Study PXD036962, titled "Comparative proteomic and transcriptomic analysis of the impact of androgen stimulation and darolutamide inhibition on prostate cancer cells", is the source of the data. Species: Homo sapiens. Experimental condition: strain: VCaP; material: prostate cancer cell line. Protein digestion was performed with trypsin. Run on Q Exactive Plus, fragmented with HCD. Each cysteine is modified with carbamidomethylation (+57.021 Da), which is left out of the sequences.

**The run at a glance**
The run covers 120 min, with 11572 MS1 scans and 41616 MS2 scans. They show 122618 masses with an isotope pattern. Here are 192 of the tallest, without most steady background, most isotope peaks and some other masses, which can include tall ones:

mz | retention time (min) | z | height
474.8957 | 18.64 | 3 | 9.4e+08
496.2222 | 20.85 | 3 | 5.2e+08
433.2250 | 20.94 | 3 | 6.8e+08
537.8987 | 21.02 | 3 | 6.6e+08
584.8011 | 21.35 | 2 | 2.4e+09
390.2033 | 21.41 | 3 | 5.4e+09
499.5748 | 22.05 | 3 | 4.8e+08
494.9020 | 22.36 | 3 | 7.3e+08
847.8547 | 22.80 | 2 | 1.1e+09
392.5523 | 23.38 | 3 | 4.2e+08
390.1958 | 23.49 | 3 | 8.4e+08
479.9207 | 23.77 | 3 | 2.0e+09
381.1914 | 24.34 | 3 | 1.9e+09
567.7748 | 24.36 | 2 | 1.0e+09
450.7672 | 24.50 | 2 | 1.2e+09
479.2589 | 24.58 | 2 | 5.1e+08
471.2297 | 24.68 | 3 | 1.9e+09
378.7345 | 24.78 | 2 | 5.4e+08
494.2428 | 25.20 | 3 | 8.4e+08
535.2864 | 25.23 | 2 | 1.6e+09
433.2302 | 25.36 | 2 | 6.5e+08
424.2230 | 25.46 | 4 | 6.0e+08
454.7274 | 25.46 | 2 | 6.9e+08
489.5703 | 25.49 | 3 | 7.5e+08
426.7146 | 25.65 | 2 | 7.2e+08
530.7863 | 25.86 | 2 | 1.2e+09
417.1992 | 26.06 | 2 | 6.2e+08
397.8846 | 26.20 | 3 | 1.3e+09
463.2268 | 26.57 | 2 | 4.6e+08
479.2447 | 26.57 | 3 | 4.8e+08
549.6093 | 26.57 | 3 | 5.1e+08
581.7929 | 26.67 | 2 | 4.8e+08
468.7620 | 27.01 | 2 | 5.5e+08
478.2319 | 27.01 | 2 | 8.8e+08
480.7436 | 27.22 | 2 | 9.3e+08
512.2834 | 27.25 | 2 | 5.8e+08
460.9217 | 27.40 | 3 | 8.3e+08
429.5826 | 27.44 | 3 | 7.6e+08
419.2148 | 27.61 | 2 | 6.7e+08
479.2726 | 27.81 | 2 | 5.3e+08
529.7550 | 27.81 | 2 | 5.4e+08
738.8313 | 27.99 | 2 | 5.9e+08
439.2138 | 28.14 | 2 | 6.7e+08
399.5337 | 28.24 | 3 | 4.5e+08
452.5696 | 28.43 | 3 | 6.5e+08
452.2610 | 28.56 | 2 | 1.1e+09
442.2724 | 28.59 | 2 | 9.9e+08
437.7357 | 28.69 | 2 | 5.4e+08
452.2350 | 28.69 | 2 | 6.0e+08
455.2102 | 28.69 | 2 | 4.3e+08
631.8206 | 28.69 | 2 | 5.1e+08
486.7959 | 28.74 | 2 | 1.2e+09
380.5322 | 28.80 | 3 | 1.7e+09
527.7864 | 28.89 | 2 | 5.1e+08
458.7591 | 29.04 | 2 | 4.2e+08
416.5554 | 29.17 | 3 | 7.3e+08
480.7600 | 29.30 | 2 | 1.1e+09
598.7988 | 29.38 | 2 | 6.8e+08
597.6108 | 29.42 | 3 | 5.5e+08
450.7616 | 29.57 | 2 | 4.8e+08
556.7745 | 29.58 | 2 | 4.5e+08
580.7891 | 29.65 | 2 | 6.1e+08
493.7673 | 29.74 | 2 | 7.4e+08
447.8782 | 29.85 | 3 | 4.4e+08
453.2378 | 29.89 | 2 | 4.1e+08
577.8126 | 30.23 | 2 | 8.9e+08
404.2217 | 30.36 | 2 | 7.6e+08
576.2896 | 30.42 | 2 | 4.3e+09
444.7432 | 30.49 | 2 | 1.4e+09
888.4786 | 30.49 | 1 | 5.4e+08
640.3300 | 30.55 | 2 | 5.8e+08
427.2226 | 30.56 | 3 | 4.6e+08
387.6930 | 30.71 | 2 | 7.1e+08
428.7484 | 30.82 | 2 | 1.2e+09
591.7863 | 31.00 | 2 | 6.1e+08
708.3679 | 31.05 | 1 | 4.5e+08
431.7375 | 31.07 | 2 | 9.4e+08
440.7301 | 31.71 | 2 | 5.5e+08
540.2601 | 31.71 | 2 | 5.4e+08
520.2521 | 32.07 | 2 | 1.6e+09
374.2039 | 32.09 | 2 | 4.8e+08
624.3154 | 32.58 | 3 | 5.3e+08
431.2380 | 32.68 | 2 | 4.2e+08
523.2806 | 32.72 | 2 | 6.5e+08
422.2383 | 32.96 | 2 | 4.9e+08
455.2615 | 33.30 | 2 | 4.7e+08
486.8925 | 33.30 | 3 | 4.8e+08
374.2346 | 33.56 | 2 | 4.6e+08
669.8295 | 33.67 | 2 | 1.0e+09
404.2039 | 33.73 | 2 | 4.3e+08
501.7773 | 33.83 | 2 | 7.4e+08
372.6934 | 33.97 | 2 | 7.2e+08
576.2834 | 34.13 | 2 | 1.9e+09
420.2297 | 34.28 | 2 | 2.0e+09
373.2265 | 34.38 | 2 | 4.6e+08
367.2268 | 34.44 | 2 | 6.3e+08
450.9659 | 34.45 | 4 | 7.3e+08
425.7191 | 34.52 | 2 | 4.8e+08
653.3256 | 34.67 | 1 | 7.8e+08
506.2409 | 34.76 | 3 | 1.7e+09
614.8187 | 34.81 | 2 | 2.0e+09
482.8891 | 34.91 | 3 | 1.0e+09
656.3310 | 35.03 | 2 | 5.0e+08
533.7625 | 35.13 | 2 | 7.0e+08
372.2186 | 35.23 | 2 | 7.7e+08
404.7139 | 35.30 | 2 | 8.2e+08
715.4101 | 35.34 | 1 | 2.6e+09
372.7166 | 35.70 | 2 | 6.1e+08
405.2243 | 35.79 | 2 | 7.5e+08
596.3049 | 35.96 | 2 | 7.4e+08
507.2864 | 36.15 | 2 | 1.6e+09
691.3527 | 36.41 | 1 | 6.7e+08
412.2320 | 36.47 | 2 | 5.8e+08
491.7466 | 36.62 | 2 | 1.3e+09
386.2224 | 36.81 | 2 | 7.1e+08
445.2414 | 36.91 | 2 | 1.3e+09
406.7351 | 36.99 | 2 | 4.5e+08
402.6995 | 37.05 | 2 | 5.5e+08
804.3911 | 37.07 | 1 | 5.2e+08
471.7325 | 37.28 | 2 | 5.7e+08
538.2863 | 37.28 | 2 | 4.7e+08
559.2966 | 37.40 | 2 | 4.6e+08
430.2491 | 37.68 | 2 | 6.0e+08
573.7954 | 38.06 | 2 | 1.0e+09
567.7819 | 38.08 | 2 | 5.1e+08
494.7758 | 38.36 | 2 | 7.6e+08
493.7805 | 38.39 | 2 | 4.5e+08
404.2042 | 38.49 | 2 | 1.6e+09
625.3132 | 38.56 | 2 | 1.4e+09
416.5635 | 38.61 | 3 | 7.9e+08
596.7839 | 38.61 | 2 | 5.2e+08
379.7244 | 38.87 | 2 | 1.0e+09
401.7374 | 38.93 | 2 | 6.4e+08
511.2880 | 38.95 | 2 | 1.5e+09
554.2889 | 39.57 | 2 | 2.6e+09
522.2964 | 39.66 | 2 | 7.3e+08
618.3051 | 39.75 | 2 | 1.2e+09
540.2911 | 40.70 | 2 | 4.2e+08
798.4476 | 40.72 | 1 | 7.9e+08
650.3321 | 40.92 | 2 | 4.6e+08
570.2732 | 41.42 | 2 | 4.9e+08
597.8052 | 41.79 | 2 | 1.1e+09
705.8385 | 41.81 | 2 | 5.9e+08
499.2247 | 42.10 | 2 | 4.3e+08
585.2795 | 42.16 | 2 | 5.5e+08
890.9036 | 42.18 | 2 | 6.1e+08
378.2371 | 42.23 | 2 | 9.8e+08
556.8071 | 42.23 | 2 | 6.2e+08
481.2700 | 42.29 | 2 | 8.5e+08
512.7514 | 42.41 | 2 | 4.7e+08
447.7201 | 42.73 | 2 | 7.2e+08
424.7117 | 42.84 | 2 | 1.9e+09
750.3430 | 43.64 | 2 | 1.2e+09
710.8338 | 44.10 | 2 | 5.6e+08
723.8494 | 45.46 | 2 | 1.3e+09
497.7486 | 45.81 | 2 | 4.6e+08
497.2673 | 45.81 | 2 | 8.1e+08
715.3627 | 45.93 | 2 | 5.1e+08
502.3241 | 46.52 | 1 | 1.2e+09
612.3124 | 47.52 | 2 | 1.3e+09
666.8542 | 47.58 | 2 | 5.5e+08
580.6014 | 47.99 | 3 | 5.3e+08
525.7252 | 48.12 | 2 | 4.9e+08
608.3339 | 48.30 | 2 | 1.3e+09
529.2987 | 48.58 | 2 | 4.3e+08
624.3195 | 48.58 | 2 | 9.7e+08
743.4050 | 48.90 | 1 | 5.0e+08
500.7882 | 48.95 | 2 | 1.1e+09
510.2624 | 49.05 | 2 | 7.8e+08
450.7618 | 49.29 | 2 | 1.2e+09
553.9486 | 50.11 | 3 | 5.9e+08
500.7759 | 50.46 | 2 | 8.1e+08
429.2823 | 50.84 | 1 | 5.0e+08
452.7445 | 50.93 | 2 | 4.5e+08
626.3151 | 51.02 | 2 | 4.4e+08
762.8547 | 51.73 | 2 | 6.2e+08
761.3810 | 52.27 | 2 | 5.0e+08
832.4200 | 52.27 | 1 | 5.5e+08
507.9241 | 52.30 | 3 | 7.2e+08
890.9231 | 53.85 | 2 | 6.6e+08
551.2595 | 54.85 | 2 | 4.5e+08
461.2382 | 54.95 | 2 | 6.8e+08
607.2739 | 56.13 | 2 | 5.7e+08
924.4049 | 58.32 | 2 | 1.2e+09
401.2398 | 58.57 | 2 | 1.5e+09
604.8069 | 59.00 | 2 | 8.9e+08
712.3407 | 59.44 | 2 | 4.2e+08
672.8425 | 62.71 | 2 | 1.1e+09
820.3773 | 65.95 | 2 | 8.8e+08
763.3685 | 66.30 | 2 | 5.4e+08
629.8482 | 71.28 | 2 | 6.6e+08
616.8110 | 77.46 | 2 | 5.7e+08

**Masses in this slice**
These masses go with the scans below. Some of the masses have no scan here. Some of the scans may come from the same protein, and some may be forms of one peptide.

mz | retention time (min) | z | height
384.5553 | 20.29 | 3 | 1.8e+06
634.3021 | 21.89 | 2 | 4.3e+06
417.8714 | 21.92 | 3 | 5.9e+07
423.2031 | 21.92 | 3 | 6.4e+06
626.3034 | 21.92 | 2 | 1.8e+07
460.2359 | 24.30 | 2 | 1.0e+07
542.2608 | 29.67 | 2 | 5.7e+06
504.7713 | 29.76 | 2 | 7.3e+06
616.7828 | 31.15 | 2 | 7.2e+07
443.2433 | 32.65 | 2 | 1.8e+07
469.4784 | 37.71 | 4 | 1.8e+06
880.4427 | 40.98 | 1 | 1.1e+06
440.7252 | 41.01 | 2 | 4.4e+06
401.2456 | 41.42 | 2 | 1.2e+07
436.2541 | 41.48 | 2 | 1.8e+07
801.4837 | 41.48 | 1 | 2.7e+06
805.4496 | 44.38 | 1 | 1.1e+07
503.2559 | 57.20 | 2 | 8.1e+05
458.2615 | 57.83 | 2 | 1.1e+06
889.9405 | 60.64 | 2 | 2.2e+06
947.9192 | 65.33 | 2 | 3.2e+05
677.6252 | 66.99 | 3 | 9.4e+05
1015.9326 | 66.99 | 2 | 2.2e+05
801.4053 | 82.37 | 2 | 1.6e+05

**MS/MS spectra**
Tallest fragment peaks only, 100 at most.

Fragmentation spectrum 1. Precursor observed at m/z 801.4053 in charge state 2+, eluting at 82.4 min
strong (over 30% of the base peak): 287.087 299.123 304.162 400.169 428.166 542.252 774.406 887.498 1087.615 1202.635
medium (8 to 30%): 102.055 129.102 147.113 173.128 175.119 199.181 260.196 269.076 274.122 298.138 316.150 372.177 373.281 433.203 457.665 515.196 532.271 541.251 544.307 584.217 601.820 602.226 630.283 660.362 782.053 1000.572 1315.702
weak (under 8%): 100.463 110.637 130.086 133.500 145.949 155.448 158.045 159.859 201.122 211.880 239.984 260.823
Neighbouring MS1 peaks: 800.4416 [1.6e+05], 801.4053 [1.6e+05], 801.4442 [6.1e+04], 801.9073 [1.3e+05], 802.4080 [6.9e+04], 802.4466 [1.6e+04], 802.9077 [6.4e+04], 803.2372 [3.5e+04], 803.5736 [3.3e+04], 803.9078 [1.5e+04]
Top hit: [Formyl]-EEIDSILNKVEER 90%
Fragment matches: {"immonium E": 102.06, "b1": 158.05, "internal-SI-CO": 173.13, "y1": 175.12, "internal-SI": 201.12, "b2-H2O": 269.08, "b2": 287.09, "internal-IDS-H2O": 298.14, "y2": 304.16, "internal-IDS": 316.15, "a3": 372.18, "b3": 400.17, "y3": 433.20, "b4": 515.20, "y4": 532.27, "y9++": 544.31, "b5-H2O": 584.22, "y10++": 601.82, "b5": 602.23, "y5": 660.36, "y6": 774.41, "y7": 887.50, "y8": 1000.57, "y9": 1087.62, "y10": 1202.64, "y11": 1315.70}

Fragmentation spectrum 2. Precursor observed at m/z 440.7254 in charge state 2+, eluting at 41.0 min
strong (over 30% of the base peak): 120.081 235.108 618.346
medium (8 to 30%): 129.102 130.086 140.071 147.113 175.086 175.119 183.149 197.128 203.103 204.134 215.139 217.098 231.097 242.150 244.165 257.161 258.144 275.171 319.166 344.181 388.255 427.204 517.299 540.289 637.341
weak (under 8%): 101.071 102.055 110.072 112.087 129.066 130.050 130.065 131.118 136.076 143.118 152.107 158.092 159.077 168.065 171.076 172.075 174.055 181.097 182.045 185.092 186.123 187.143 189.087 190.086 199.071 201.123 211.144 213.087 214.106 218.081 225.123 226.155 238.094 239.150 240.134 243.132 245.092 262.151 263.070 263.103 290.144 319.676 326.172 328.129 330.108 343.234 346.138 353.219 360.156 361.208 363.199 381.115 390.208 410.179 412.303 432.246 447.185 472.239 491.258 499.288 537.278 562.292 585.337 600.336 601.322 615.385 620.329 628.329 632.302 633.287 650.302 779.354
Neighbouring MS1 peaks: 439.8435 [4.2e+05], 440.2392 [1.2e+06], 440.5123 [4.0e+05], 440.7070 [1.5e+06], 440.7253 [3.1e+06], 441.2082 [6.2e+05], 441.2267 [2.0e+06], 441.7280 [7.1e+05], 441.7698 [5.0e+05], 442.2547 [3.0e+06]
Top hit: DFTELQK 90%
Fragment matches: {"immonium Q": 101.07, "immonium E": 102.06, "immonium F": 120.08, "y1-H2O": 129.10, "y1-NH3": 130.09, "y1": 147.11, "a2": 235.11, "b2-H2O": 245.09, "y2-H2O": 257.16, "y2-NH3": 258.14, "b2": 263.10, "y2": 275.17, "internal-TEL-H2O": 326.17, "internal-TEL": 344.18, "b3-H2O": 346.14, "y3": 388.26, "internal-TELQ": 472.24, "y4-H2O": 499.29, "y4": 517.30, "y5-H2O": 600.34, "y5-NH3": 601.32, "y5": 618.35}

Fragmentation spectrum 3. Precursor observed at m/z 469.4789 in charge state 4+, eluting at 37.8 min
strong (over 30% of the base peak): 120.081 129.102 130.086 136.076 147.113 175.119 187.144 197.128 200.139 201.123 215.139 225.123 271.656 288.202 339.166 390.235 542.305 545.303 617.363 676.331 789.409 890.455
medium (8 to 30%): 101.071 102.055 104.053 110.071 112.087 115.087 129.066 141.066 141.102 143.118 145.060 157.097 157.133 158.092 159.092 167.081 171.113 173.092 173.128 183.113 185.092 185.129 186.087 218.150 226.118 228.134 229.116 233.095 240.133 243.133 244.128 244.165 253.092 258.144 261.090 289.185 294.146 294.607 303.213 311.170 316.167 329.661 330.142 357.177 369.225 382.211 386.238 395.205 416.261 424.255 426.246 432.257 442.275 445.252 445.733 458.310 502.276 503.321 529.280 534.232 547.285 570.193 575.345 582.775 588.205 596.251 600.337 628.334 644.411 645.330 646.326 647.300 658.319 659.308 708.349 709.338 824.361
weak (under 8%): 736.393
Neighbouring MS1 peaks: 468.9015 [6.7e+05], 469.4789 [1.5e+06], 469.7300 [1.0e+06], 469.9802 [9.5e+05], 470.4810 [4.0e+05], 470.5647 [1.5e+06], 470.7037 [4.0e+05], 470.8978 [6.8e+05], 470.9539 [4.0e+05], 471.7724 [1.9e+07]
Top hit: TM[Oxidation]HDSVNALTLEDEKR 99%
Fragment matches: {"immonium E": 102.06, "immonium M": 104.05, "immonium H": 110.07, "immonium R-NH3": 112.09, "y1-NH3": 158.09, "y1": 175.12, "b2-CH4SO": 185.09, "y5+++": 226.12, "b5++": 294.61, "y2": 303.21, "y5-H2O++": 329.66, "y6++": 395.21, "y3": 432.26, "y7++": 445.73, "y8++": 502.28, "y4-H2O": 529.28, "y4": 547.29, "b5-H2O": 570.19, "b5": 588.21, "y5-H2O": 658.32, "y5-NH3": 659.31, "y5": 676.33, "y6": 789.41, "y7": 890.46}

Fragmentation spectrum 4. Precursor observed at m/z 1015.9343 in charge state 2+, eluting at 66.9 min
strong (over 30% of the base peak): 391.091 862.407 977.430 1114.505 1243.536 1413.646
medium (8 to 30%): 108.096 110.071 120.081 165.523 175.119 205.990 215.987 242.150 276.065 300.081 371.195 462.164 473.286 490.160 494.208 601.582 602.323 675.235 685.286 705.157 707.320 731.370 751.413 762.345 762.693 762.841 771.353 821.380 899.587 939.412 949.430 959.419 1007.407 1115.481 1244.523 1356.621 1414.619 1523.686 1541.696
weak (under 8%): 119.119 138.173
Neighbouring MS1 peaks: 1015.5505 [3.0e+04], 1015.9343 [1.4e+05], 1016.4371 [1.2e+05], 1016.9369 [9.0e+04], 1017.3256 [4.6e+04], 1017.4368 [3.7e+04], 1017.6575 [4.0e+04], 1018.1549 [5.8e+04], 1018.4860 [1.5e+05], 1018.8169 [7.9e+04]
Top hit: DCDVQGLEHDMEEINAR 99%
Fragment matches: {"immonium H": 110.07, "y1": 175.12, "b2": 276.07, "b3": 391.09, "a4": 462.16, "y4": 473.29, "b4": 490.16, "y5": 602.32, "b6": 675.24, "y12++": 707.32, "y6": 731.37, "y13-H2O++": 762.35, "y13-NH3++": 762.84, "y13++": 771.35, "y7": 862.41, "y8-H2O": 959.42, "y8": 977.43, "precursor-NH3++": 1007.41, "y9": 1114.51, "y10": 1243.54, "y11": 1356.62, "y12": 1413.65, "y13-H2O": 1523.69, "y13": 1541.70}

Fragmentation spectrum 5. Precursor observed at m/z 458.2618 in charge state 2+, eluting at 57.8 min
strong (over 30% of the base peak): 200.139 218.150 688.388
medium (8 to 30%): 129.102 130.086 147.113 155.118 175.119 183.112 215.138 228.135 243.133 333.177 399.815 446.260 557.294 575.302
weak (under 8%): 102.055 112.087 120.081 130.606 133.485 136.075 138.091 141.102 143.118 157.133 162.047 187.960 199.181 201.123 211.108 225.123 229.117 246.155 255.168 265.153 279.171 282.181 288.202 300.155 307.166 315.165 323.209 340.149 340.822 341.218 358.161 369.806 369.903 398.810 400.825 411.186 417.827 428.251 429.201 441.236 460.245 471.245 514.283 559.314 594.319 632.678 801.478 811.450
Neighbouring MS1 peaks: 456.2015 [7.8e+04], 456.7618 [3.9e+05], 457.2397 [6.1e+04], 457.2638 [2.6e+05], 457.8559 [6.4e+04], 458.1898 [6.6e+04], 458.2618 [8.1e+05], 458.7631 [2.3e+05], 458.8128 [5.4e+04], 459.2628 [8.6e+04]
Top hit: NLLELDAK 99%
Fragment matches: {"immonium E": 102.06, "y1-H2O": 129.10, "y1-NH3": 130.09, "y1": 147.11, "a2": 200.14, "y2-NH3": 201.12, "b2-NH3": 211.11, "internal-LE-CO": 215.14, "y2": 218.15, "internal-LE-H2O": 225.12, "b2": 228.14, "internal-LD": 229.12, "internal-LE": 243.13, "internal-LDA": 300.16, "y3-H2O": 315.17, "b3-H2O": 323.21, "y3": 333.18, "internal-ELD-H2O": 340.15, "b3": 341.22, "internal-ELD": 358.16, "y4-H2O": 428.25, "internal-ELDA": 429.20, "y4": 446.26, "internal-LELD": 471.25, "y5-H2O": 557.29, "y5": 575.30, "y6": 688.39, "y7": 801.48}

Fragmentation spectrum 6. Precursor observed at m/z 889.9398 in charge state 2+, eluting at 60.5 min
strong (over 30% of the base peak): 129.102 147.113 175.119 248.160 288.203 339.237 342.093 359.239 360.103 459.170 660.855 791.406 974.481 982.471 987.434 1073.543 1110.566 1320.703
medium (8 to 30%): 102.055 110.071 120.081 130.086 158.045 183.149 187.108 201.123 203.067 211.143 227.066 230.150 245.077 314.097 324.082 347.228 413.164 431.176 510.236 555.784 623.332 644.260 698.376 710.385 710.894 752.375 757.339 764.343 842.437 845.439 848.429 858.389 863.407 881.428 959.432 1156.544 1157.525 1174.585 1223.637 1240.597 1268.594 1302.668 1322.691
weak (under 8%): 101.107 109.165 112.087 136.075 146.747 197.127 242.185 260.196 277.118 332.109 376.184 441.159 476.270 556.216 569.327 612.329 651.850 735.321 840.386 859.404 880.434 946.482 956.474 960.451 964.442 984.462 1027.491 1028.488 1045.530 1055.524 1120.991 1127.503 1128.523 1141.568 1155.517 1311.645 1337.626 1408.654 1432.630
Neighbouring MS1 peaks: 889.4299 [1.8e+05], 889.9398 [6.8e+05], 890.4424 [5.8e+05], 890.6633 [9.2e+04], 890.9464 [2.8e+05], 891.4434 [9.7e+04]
Top hit: [Formyl]-ESDVPLKTEEFEVTK 90%
Fragment matches: {"immonium K": 101.11, "immonium E": 102.06, "immonium F": 120.08, "y1-H2O": 129.10, "y1-NH3": 130.09, "y1": 147.11, "b1": 158.05, "internal-PL-CO": 183.15, "internal-VP": 197.13, "internal-VT": 201.12, "internal-SD": 203.07, "internal-PL": 211.14, "b2-H2O": 227.07, "y2-H2O": 230.15, "internal-LK": 242.19, "b2": 245.08, "y2": 248.16, "internal-EF": 277.12, "a3": 332.11, "internal-PLK": 339.24, "b3-H2O": 342.09, "y3": 347.23, "b3": 360.10, "internal-FEV": 376.18, "a4": 431.18, "b4-H2O": 441.16, "b4": 459.17, "y4": 476.27, "y9++": 555.78, "b5": 556.22, "internal-PLKTE": 569.33, "y10++": 612.33, "y5": 623.33, "y11-H2O++": 651.85, "y11++": 660.86, "y12++": 710.39, "y6": 752.38, "y7-H2O": 863.41, "b8-H2O": 880.43, "y7": 881.43, "y8": 982.47, "b9": 1027.49, "b9 13C": 1028.49, "y9": 1110.57, "b10": 1156.54, "y10": 1223.64, "y11": 1320.70, "b12": 1432.63}

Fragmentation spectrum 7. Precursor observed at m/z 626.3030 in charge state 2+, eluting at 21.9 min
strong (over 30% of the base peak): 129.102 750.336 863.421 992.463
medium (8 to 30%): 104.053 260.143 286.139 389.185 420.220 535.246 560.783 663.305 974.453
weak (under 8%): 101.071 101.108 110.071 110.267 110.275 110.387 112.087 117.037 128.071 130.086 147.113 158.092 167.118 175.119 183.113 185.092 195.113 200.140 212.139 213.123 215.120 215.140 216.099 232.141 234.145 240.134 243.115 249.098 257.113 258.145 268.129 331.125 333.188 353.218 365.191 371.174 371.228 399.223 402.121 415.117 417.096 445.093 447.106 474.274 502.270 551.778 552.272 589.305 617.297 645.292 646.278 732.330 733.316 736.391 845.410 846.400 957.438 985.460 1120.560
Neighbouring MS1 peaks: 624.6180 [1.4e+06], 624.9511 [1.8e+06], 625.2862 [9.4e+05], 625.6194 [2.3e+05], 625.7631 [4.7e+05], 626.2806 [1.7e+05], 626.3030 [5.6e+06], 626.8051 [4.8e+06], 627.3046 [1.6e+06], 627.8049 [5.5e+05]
Top hit: MKELSQDSTGR 99%
Fragment matches: {"immonium Q": 101.07, "immonium K": 101.11, "immonium M": 104.05, "immonium R-NH3": 112.09, "y1-NH3": 158.09, "y1": 175.12, "internal-SQ": 216.10, "y2": 232.14, "internal-KE-H2O": 240.13, "b2-NH3": 243.12, "internal-KE": 258.15, "b2": 260.14, "y5++": 268.13, "internal-SQD": 331.13, "y3": 333.19, "internal-KEL-H2O": 353.22, "b3-H2O": 371.17, "internal-KEL": 371.23, "b3": 389.19, "y4": 420.22, "a4": 474.27, "b4": 502.27, "y5": 535.25, "y10-H2O++": 551.78, "y10-NH3++": 552.27, "y10++": 560.78, "b5": 589.31, "precursor-H2O++": 617.30, "y6-H2O": 645.29, "y6-NH3": 646.28, "y6": 663.31, "y7-H2O": 732.33, "y7-NH3": 733.32, "y7": 750.34, "y8-H2O": 845.41, "y8-NH3": 846.40, "y8": 863.42, "y9-H2O": 974.45, "y9": 992.46, "y10": 1120.56}

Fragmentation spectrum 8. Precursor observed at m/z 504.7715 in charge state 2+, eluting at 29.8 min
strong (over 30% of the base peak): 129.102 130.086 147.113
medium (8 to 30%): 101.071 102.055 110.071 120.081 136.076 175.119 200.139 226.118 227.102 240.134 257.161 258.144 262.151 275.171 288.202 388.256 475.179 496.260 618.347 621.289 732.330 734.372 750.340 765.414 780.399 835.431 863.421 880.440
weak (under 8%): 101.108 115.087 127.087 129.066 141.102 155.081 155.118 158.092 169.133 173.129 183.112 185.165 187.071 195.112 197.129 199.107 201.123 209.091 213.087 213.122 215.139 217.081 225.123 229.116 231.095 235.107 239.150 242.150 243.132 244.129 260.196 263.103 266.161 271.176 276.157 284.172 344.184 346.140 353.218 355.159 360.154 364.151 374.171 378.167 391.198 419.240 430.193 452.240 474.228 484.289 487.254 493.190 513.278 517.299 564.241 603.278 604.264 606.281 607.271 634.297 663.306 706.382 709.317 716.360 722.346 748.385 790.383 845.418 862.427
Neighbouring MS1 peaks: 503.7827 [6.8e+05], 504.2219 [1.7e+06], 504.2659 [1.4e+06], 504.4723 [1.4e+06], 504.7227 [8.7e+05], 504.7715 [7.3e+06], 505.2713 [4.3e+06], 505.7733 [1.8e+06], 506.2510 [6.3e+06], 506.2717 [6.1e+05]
Compared with scan 2, this peptide measures about 128.09 Da heavier. Recurring here: that scan's y1, y2, y3, y4 and y5. Shifted by that mass: scan 2's b2 to 391.20 (b3 here).
Top hit: KDFTELQK 99%
Fragment matches: {"immonium Q": 101.07, "a1": 101.11, "immonium E": 102.06, "immonium F": 120.08, "y1-H2O": 129.10, "y1-NH3": 130.09, "y1": 147.11, "b2-H2O": 226.12, "b2-NH3": 227.10, "b2": 244.13, "y2-H2O": 257.16, "y2-NH3": 258.14, "y2": 275.17, "internal-TEL": 344.18, "internal-DFT-H2O": 346.14, "internal-FTE-H2O": 360.15, "internal-DFT": 364.15, "b3-NH3": 374.17, "internal-FTE": 378.17, "y3": 388.26, "b3": 391.20, "internal-DFTE": 493.19, "precursor-NH3++": 496.26, "y4": 517.30, "b5-H2O": 603.28, "b5-NH3": 604.26, "y5": 618.35, "b5": 621.29, "a6": 706.38, "b6-H2O": 716.36, "b6": 734.37, "y6-NH3": 748.39, "y6": 765.41, "b7": 862.43, "y7-NH3": 863.42, "y7": 880.44}

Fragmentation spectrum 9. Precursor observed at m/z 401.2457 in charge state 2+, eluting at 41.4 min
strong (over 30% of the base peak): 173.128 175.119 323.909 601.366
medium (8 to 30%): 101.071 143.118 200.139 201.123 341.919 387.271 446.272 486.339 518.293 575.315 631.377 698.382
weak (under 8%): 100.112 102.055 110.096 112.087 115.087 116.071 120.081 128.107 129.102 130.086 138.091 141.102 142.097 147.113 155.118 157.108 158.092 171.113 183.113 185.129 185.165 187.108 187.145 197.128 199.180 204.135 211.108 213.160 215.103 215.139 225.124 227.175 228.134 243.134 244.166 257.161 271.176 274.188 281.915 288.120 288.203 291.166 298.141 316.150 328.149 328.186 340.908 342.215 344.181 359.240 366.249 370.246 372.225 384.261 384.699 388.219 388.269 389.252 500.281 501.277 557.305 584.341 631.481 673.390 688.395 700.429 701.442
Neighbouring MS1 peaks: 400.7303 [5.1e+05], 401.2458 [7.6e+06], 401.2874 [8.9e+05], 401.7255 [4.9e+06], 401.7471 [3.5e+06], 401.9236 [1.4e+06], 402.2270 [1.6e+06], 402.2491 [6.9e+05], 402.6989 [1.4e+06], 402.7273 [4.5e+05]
Top hit: TVDVIVR 99%
Fragment matches: {"immonium R-NH3": 112.09, "y1-H2O": 157.11, "y1-NH3": 158.09, "a2": 173.13, "y1": 175.12, "b2-H2O": 183.11, "internal-VI-CO": 185.17, "internal-VD-CO": 187.11, "b2": 201.12, "internal-VI": 213.16, "internal-VD": 215.10, "y2-NH3": 257.16, "y2": 274.19, "b3-H2O": 298.14, "b3": 316.15, "internal-DVI": 328.19, "y3-NH3": 370.25, "y3": 387.27, "y4": 486.34, "y5-NH3": 584.34, "y5": 601.37, "y6": 700.43}

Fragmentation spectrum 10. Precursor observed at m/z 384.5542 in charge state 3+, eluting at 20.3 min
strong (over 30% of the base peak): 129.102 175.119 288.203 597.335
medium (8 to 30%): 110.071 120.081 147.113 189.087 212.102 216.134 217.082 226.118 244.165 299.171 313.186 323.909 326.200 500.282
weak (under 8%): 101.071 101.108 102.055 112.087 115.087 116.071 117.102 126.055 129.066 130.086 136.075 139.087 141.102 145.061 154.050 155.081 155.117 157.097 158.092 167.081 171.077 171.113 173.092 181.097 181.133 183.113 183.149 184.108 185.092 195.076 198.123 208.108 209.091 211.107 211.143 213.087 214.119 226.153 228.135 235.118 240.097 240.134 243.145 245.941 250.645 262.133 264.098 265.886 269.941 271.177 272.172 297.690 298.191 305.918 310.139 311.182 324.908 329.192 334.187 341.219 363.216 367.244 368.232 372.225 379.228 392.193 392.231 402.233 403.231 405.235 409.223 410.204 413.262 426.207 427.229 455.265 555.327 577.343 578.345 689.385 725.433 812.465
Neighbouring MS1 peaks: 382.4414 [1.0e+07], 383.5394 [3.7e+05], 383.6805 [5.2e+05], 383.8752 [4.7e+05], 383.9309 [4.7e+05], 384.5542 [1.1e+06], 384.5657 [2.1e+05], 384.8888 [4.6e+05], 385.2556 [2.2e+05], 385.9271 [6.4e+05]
Top hit: KNPSKPPDLR 90%
Fragment matches: {"a1": 101.11, "immonium R-NH3": 112.09, "y1-NH3": 158.09, "y1": 175.12, "b4++": 214.12, "b2-NH3": 226.12, "b2": 243.15, "y4++": 250.65, "y2-NH3": 271.18, "y2": 288.20, "y5++": 299.17, "internal-PPD": 310.14, "internal-PSK": 313.19, "y6++": 363.22, "y3": 403.23, "b4-H2O": 409.22, "b4-NH3": 410.20, "b4": 427.23, "y8++": 455.27, "y4": 500.28, "b5": 555.33, "y5": 597.34, "y6": 725.43, "y7": 812.47}

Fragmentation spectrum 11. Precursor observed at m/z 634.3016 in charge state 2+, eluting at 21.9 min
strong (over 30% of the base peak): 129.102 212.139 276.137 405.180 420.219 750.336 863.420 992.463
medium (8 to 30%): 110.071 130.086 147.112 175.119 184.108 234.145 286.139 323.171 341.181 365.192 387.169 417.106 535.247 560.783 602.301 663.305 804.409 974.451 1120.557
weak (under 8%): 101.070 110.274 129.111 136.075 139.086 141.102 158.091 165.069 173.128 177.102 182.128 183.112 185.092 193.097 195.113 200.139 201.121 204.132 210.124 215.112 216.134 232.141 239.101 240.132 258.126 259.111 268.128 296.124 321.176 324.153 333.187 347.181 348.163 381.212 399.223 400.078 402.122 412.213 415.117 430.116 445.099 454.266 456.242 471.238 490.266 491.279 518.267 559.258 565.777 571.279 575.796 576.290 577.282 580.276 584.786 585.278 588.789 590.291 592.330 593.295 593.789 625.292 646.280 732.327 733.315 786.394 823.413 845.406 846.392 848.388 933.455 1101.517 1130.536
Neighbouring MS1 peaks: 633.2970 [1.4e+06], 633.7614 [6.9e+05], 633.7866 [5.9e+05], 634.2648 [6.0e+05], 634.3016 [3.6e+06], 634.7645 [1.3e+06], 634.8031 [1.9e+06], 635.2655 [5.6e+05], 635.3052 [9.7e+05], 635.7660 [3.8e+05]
Relative to scan 7, this peptide measures about 16.00 Da heavier. Shared peaks include that scan's y5, y5++, y6, y7, y8, y9, y10 and y10++. Moved by the same mass: scan 7's b2 to 276.14, b3 to 405.18, b4 to 518.27.
Top hit: M[Oxidation]KELSQDSTGR 99%
Fragment matches: {"immonium Q": 101.07, "y1-NH3": 158.09, "internal-LS-CO": 173.13, "y1": 175.12, "internal-LS-H2O": 183.11, "internal-LS": 201.12, "b2-CH4SO": 212.14, "y2-NH3": 215.11, "y2": 232.14, "b2-H2O": 258.13, "b2-NH3": 259.11, "y5++": 268.13, "b2": 276.14, "y3": 333.19, "b3-CH4SO": 341.18, "b3-H2O": 387.17, "b3": 405.18, "y4": 420.22, "b4-CH4SO": 454.27, "a4": 490.27, "b4": 518.27, "y5": 535.25, "y10++": 560.78, "precursor-CH4SO++": 602.30, "precursor-H2O++": 625.29, "y6-NH3": 646.28, "y6": 663.31, "y7-H2O": 732.33, "y7-NH3": 733.32, "y7": 750.34, "y8-H2O": 845.41, "y8-NH3": 846.39, "b7": 848.39, "y8": 863.42, "y9-H2O": 974.45, "y9": 992.46, "y10": 1120.56}

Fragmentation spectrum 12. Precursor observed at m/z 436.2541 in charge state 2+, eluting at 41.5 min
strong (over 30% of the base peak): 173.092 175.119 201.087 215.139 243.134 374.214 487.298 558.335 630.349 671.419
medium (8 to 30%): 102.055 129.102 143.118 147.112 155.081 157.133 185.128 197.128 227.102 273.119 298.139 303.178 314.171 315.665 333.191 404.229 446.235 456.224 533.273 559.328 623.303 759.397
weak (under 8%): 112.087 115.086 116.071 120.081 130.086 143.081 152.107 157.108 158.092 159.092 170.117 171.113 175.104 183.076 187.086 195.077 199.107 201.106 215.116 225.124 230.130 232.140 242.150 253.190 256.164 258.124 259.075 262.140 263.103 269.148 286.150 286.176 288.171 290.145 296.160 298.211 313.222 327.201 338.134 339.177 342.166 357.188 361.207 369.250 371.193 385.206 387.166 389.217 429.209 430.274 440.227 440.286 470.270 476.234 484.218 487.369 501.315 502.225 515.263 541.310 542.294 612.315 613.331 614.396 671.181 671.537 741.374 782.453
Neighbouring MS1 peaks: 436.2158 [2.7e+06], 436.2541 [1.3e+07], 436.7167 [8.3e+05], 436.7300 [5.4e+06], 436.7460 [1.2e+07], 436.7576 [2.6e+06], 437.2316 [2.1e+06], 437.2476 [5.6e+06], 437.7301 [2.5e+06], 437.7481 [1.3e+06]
Top hit: AELALAAGR 99%
Fragment matches: {"immonium E": 102.06, "immonium R-NH3": 112.09, "y1-H2O": 157.11, "y1-NH3": 158.09, "a2": 173.09, "y1": 175.12, "b2-H2O": 183.08, "b2": 201.09, "y2-NH3": 215.12, "y2": 232.14, "internal-ALA": 256.16, "y3-NH3": 286.15, "a3": 286.18, "b3-H2O": 296.16, "internal-LAL": 298.21, "y3": 303.18, "b3": 314.17, "internal-ALAA": 327.20, "y4-NH3": 357.19, "internal-LALA": 369.25, "y4": 374.21, "b4": 385.21, "y5-NH3": 470.27, "y5": 487.30, "y6-NH3": 541.31, "y6": 558.34, "y7": 671.42, "y8-H2O": 782.45}

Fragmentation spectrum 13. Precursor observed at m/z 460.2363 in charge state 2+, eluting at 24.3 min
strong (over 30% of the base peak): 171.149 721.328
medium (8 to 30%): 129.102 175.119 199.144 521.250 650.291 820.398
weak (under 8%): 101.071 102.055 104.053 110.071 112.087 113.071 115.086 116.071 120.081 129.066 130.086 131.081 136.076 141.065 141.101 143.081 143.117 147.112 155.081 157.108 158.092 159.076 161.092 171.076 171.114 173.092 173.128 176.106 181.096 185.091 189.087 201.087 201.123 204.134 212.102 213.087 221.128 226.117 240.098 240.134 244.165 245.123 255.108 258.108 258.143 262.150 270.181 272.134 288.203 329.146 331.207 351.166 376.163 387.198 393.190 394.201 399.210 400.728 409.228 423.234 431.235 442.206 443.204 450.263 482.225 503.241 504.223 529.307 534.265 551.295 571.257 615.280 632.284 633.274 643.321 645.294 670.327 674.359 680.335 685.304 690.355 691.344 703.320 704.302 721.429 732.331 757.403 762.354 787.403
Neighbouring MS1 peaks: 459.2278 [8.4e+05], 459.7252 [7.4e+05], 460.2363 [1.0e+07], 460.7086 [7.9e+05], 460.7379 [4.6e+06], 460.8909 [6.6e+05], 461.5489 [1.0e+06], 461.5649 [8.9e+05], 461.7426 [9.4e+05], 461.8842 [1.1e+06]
Top hit: VVAEQMSR 99%
Fragment matches: {"immonium Q": 101.07, "immonium E": 102.06, "immonium M": 104.05, "immonium R-NH3": 112.09, "internal-VA-CO": 143.12, "y1-H2O": 157.11, "y1-NH3": 158.09, "internal-VA": 171.11, "a2": 171.15, "internal-AE-CO": 173.09, "y1": 175.12, "b2": 199.14, "internal-AE": 201.09, "internal-EQ-H2O": 240.10, "y2-NH3": 245.12, "internal-EQ": 258.11, "y2": 262.15, "b3": 270.18, "internal-AEQ": 329.15, "y3-NH3": 376.16, "y3": 393.19, "y4-H2O": 503.24, "y4-NH3": 504.22, "y4": 521.25, "y5-H2O": 632.28, "y5": 650.29, "y6-H2O": 703.32, "y6-NH3": 704.30, "y6": 721.33, "y7": 820.40}

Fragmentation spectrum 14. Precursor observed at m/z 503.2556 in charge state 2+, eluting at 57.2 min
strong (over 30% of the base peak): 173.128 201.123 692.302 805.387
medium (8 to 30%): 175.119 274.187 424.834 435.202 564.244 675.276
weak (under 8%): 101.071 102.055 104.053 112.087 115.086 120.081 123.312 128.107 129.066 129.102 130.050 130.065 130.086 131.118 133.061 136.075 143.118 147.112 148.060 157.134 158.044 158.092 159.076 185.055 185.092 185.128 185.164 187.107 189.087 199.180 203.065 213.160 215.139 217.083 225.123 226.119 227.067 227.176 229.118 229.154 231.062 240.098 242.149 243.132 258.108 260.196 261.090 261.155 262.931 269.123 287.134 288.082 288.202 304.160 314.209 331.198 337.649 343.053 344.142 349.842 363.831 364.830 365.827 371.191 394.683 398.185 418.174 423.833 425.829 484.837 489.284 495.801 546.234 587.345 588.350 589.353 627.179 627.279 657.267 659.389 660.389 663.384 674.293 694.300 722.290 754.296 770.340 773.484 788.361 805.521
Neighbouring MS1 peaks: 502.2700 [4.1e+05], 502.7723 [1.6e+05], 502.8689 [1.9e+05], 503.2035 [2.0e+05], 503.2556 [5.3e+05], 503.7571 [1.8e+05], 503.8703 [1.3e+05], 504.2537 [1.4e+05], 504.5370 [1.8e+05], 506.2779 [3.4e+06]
Top hit: SILQEMER 99%
Fragment matches: {"immonium Q": 101.07, "immonium E": 102.06, "immonium M": 104.05, "immonium R-NH3": 112.09, "y1-NH3": 158.09, "a2": 173.13, "y1": 175.12, "internal-IL-CO": 199.18, "b2": 201.12, "internal-IL": 227.18, "internal-QE-H2O": 240.10, "internal-LQ": 242.15, "internal-QE": 258.11, "internal-EM": 261.09, "y2-NH3": 287.13, "y2": 304.16, "b3": 314.21, "y5-H2O++": 337.65, "internal-LQE": 371.19, "y6-NH3++": 394.68, "y3-NH3": 418.17, "y3": 435.20, "y4-H2O": 546.23, "y4": 564.24, "y5-H2O": 674.29, "y5-NH3": 675.28, "y5": 692.30, "y6-NH3": 788.36, "y6": 805.39}

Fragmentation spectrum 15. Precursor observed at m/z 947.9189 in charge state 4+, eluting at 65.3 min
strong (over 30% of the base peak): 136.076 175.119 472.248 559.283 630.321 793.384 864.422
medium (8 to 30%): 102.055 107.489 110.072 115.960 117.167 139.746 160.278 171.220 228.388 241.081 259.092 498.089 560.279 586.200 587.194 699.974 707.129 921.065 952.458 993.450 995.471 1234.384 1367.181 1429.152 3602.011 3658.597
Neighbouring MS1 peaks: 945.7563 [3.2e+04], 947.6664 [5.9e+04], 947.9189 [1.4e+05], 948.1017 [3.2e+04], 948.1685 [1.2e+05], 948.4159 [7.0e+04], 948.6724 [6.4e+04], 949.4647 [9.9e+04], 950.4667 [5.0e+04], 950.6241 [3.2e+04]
Top hit: QSEEELDWSQEEASHLHVVETDSEEAYASPAER at M+1 60% or something else 40%
Fragment matches: {"immonium E": 102.06, "immonium H": 110.07, "immonium Y": 136.08, "y1": 175.12, "internal-EE-H2O": 241.08, "internal-EE": 259.09, "y4": 472.25, "y5": 559.28, "b5-NH3": 586.20, "y6": 630.32, "y7": 793.38, "y8": 864.42}

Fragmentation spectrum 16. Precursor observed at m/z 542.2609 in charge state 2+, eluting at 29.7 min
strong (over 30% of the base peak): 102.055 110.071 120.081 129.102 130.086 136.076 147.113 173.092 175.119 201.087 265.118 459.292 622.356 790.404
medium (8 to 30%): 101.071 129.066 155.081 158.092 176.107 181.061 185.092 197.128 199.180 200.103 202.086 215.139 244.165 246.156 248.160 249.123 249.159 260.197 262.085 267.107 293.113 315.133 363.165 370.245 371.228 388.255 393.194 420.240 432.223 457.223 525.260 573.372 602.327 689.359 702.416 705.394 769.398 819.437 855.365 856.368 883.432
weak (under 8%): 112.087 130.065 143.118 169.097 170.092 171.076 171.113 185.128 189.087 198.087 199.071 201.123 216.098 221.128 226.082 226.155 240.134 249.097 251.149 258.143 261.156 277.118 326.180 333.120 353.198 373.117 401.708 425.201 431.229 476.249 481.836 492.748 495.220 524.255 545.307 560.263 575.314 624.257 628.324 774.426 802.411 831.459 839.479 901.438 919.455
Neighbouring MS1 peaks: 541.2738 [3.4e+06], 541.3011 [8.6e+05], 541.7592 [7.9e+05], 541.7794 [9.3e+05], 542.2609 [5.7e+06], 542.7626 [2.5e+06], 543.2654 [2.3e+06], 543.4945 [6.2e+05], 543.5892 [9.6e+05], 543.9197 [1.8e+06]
Top hit: AENM[Oxidation]YAQIK 99%
Fragment matches: {"immonium Q": 101.07, "immonium E": 102.06, "y1-H2O": 129.10, "y1-NH3": 130.09, "immonium Y": 136.08, "y1": 147.11, "a2": 173.09, "b2": 201.09, "y2": 260.20, "b3": 315.13, "internal-YAQ": 363.17, "y3-H2O": 370.25, "y3-NH3": 371.23, "y3": 388.26, "y4": 459.29, "internal-YAQI": 476.25, "y5": 622.36, "y6-CH4SO": 705.39, "y6": 769.40, "y7-CH4SO": 819.44, "y7": 883.43}

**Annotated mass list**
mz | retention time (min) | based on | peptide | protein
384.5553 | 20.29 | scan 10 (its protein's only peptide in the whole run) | KNPSKPPDLR | MCTP2 (rests on one peptide)
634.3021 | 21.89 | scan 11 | M[Oxidation]KELSQDSTGR | SMS
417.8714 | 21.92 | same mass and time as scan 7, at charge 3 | MKELSQDSTGR | SMS
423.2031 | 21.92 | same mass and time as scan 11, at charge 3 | M[Oxidation]KELSQDSTGR | SMS
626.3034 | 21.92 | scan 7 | MKELSQDSTGR | SMS
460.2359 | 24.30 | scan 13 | VVAEQMSR | MACF1
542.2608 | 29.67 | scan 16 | AENM[Oxidation]YAQIK | MACF1
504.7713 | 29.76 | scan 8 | KDFTELQK | MACF1
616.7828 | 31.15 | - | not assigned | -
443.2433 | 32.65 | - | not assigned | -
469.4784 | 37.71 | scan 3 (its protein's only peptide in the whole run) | TM[Oxidation]HDSVNALTLEDEKR | VPS35L (rests on one peptide)
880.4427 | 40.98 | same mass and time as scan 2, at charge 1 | DFTELQK | MACF1
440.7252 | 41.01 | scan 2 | DFTELQK | MACF1
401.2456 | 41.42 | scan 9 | TVDVIVR | MACF1
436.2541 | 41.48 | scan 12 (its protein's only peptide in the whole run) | AELALAAGR | ZNF579 (rests on one peptide)
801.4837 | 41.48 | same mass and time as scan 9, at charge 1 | TVDVIVR | MACF1
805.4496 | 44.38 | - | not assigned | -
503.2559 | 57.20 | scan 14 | SILQEMER | THUMPD2
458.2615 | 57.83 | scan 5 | NLLELDAK | THUMPD2
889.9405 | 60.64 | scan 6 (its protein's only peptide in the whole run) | [Formyl]-ESDVPLKTEEFEVTK | MYDGF (rests on one peptide)
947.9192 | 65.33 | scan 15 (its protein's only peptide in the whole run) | QSEEELDWSQEEASHLHVVETDSEEAYASPAER at M+1 (uncertain) | MCTP2, if the peptide is right (rests on one peptide)
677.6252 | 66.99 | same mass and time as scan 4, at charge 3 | DCDVQGLEHDMEEINAR | MACF1
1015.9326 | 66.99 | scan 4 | DCDVQGLEHDMEEINAR | MACF1
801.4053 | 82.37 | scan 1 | [Formyl]-EEIDSILNKVEER | SMS

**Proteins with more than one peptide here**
- Scans 1, 7 and 11: 2 peptides of Spermine synthase (SMS, P52788). These scans cover residues 84-107 of its 366 residues.
- Scans 2, 4, 8, 9, 13 and 16: 6 peptides of Microtubule-actin cross-linking factor 1, isoforms 1/2/3/4/5 (MACF1, Q9UPN3). These scans cover residues 1158-1164, 1226-1233, 4306-4313, 5308-5324 and 5865-5873 of its 7388 residues.
- Scans 5 and 14: 2 peptides of U6 snRNA (guanine-N(2))-methyltransferase THUMPD2 (THUMPD2, Q9BTF0). These scans cover residues 114-121 and 389-396 of its 503 residues.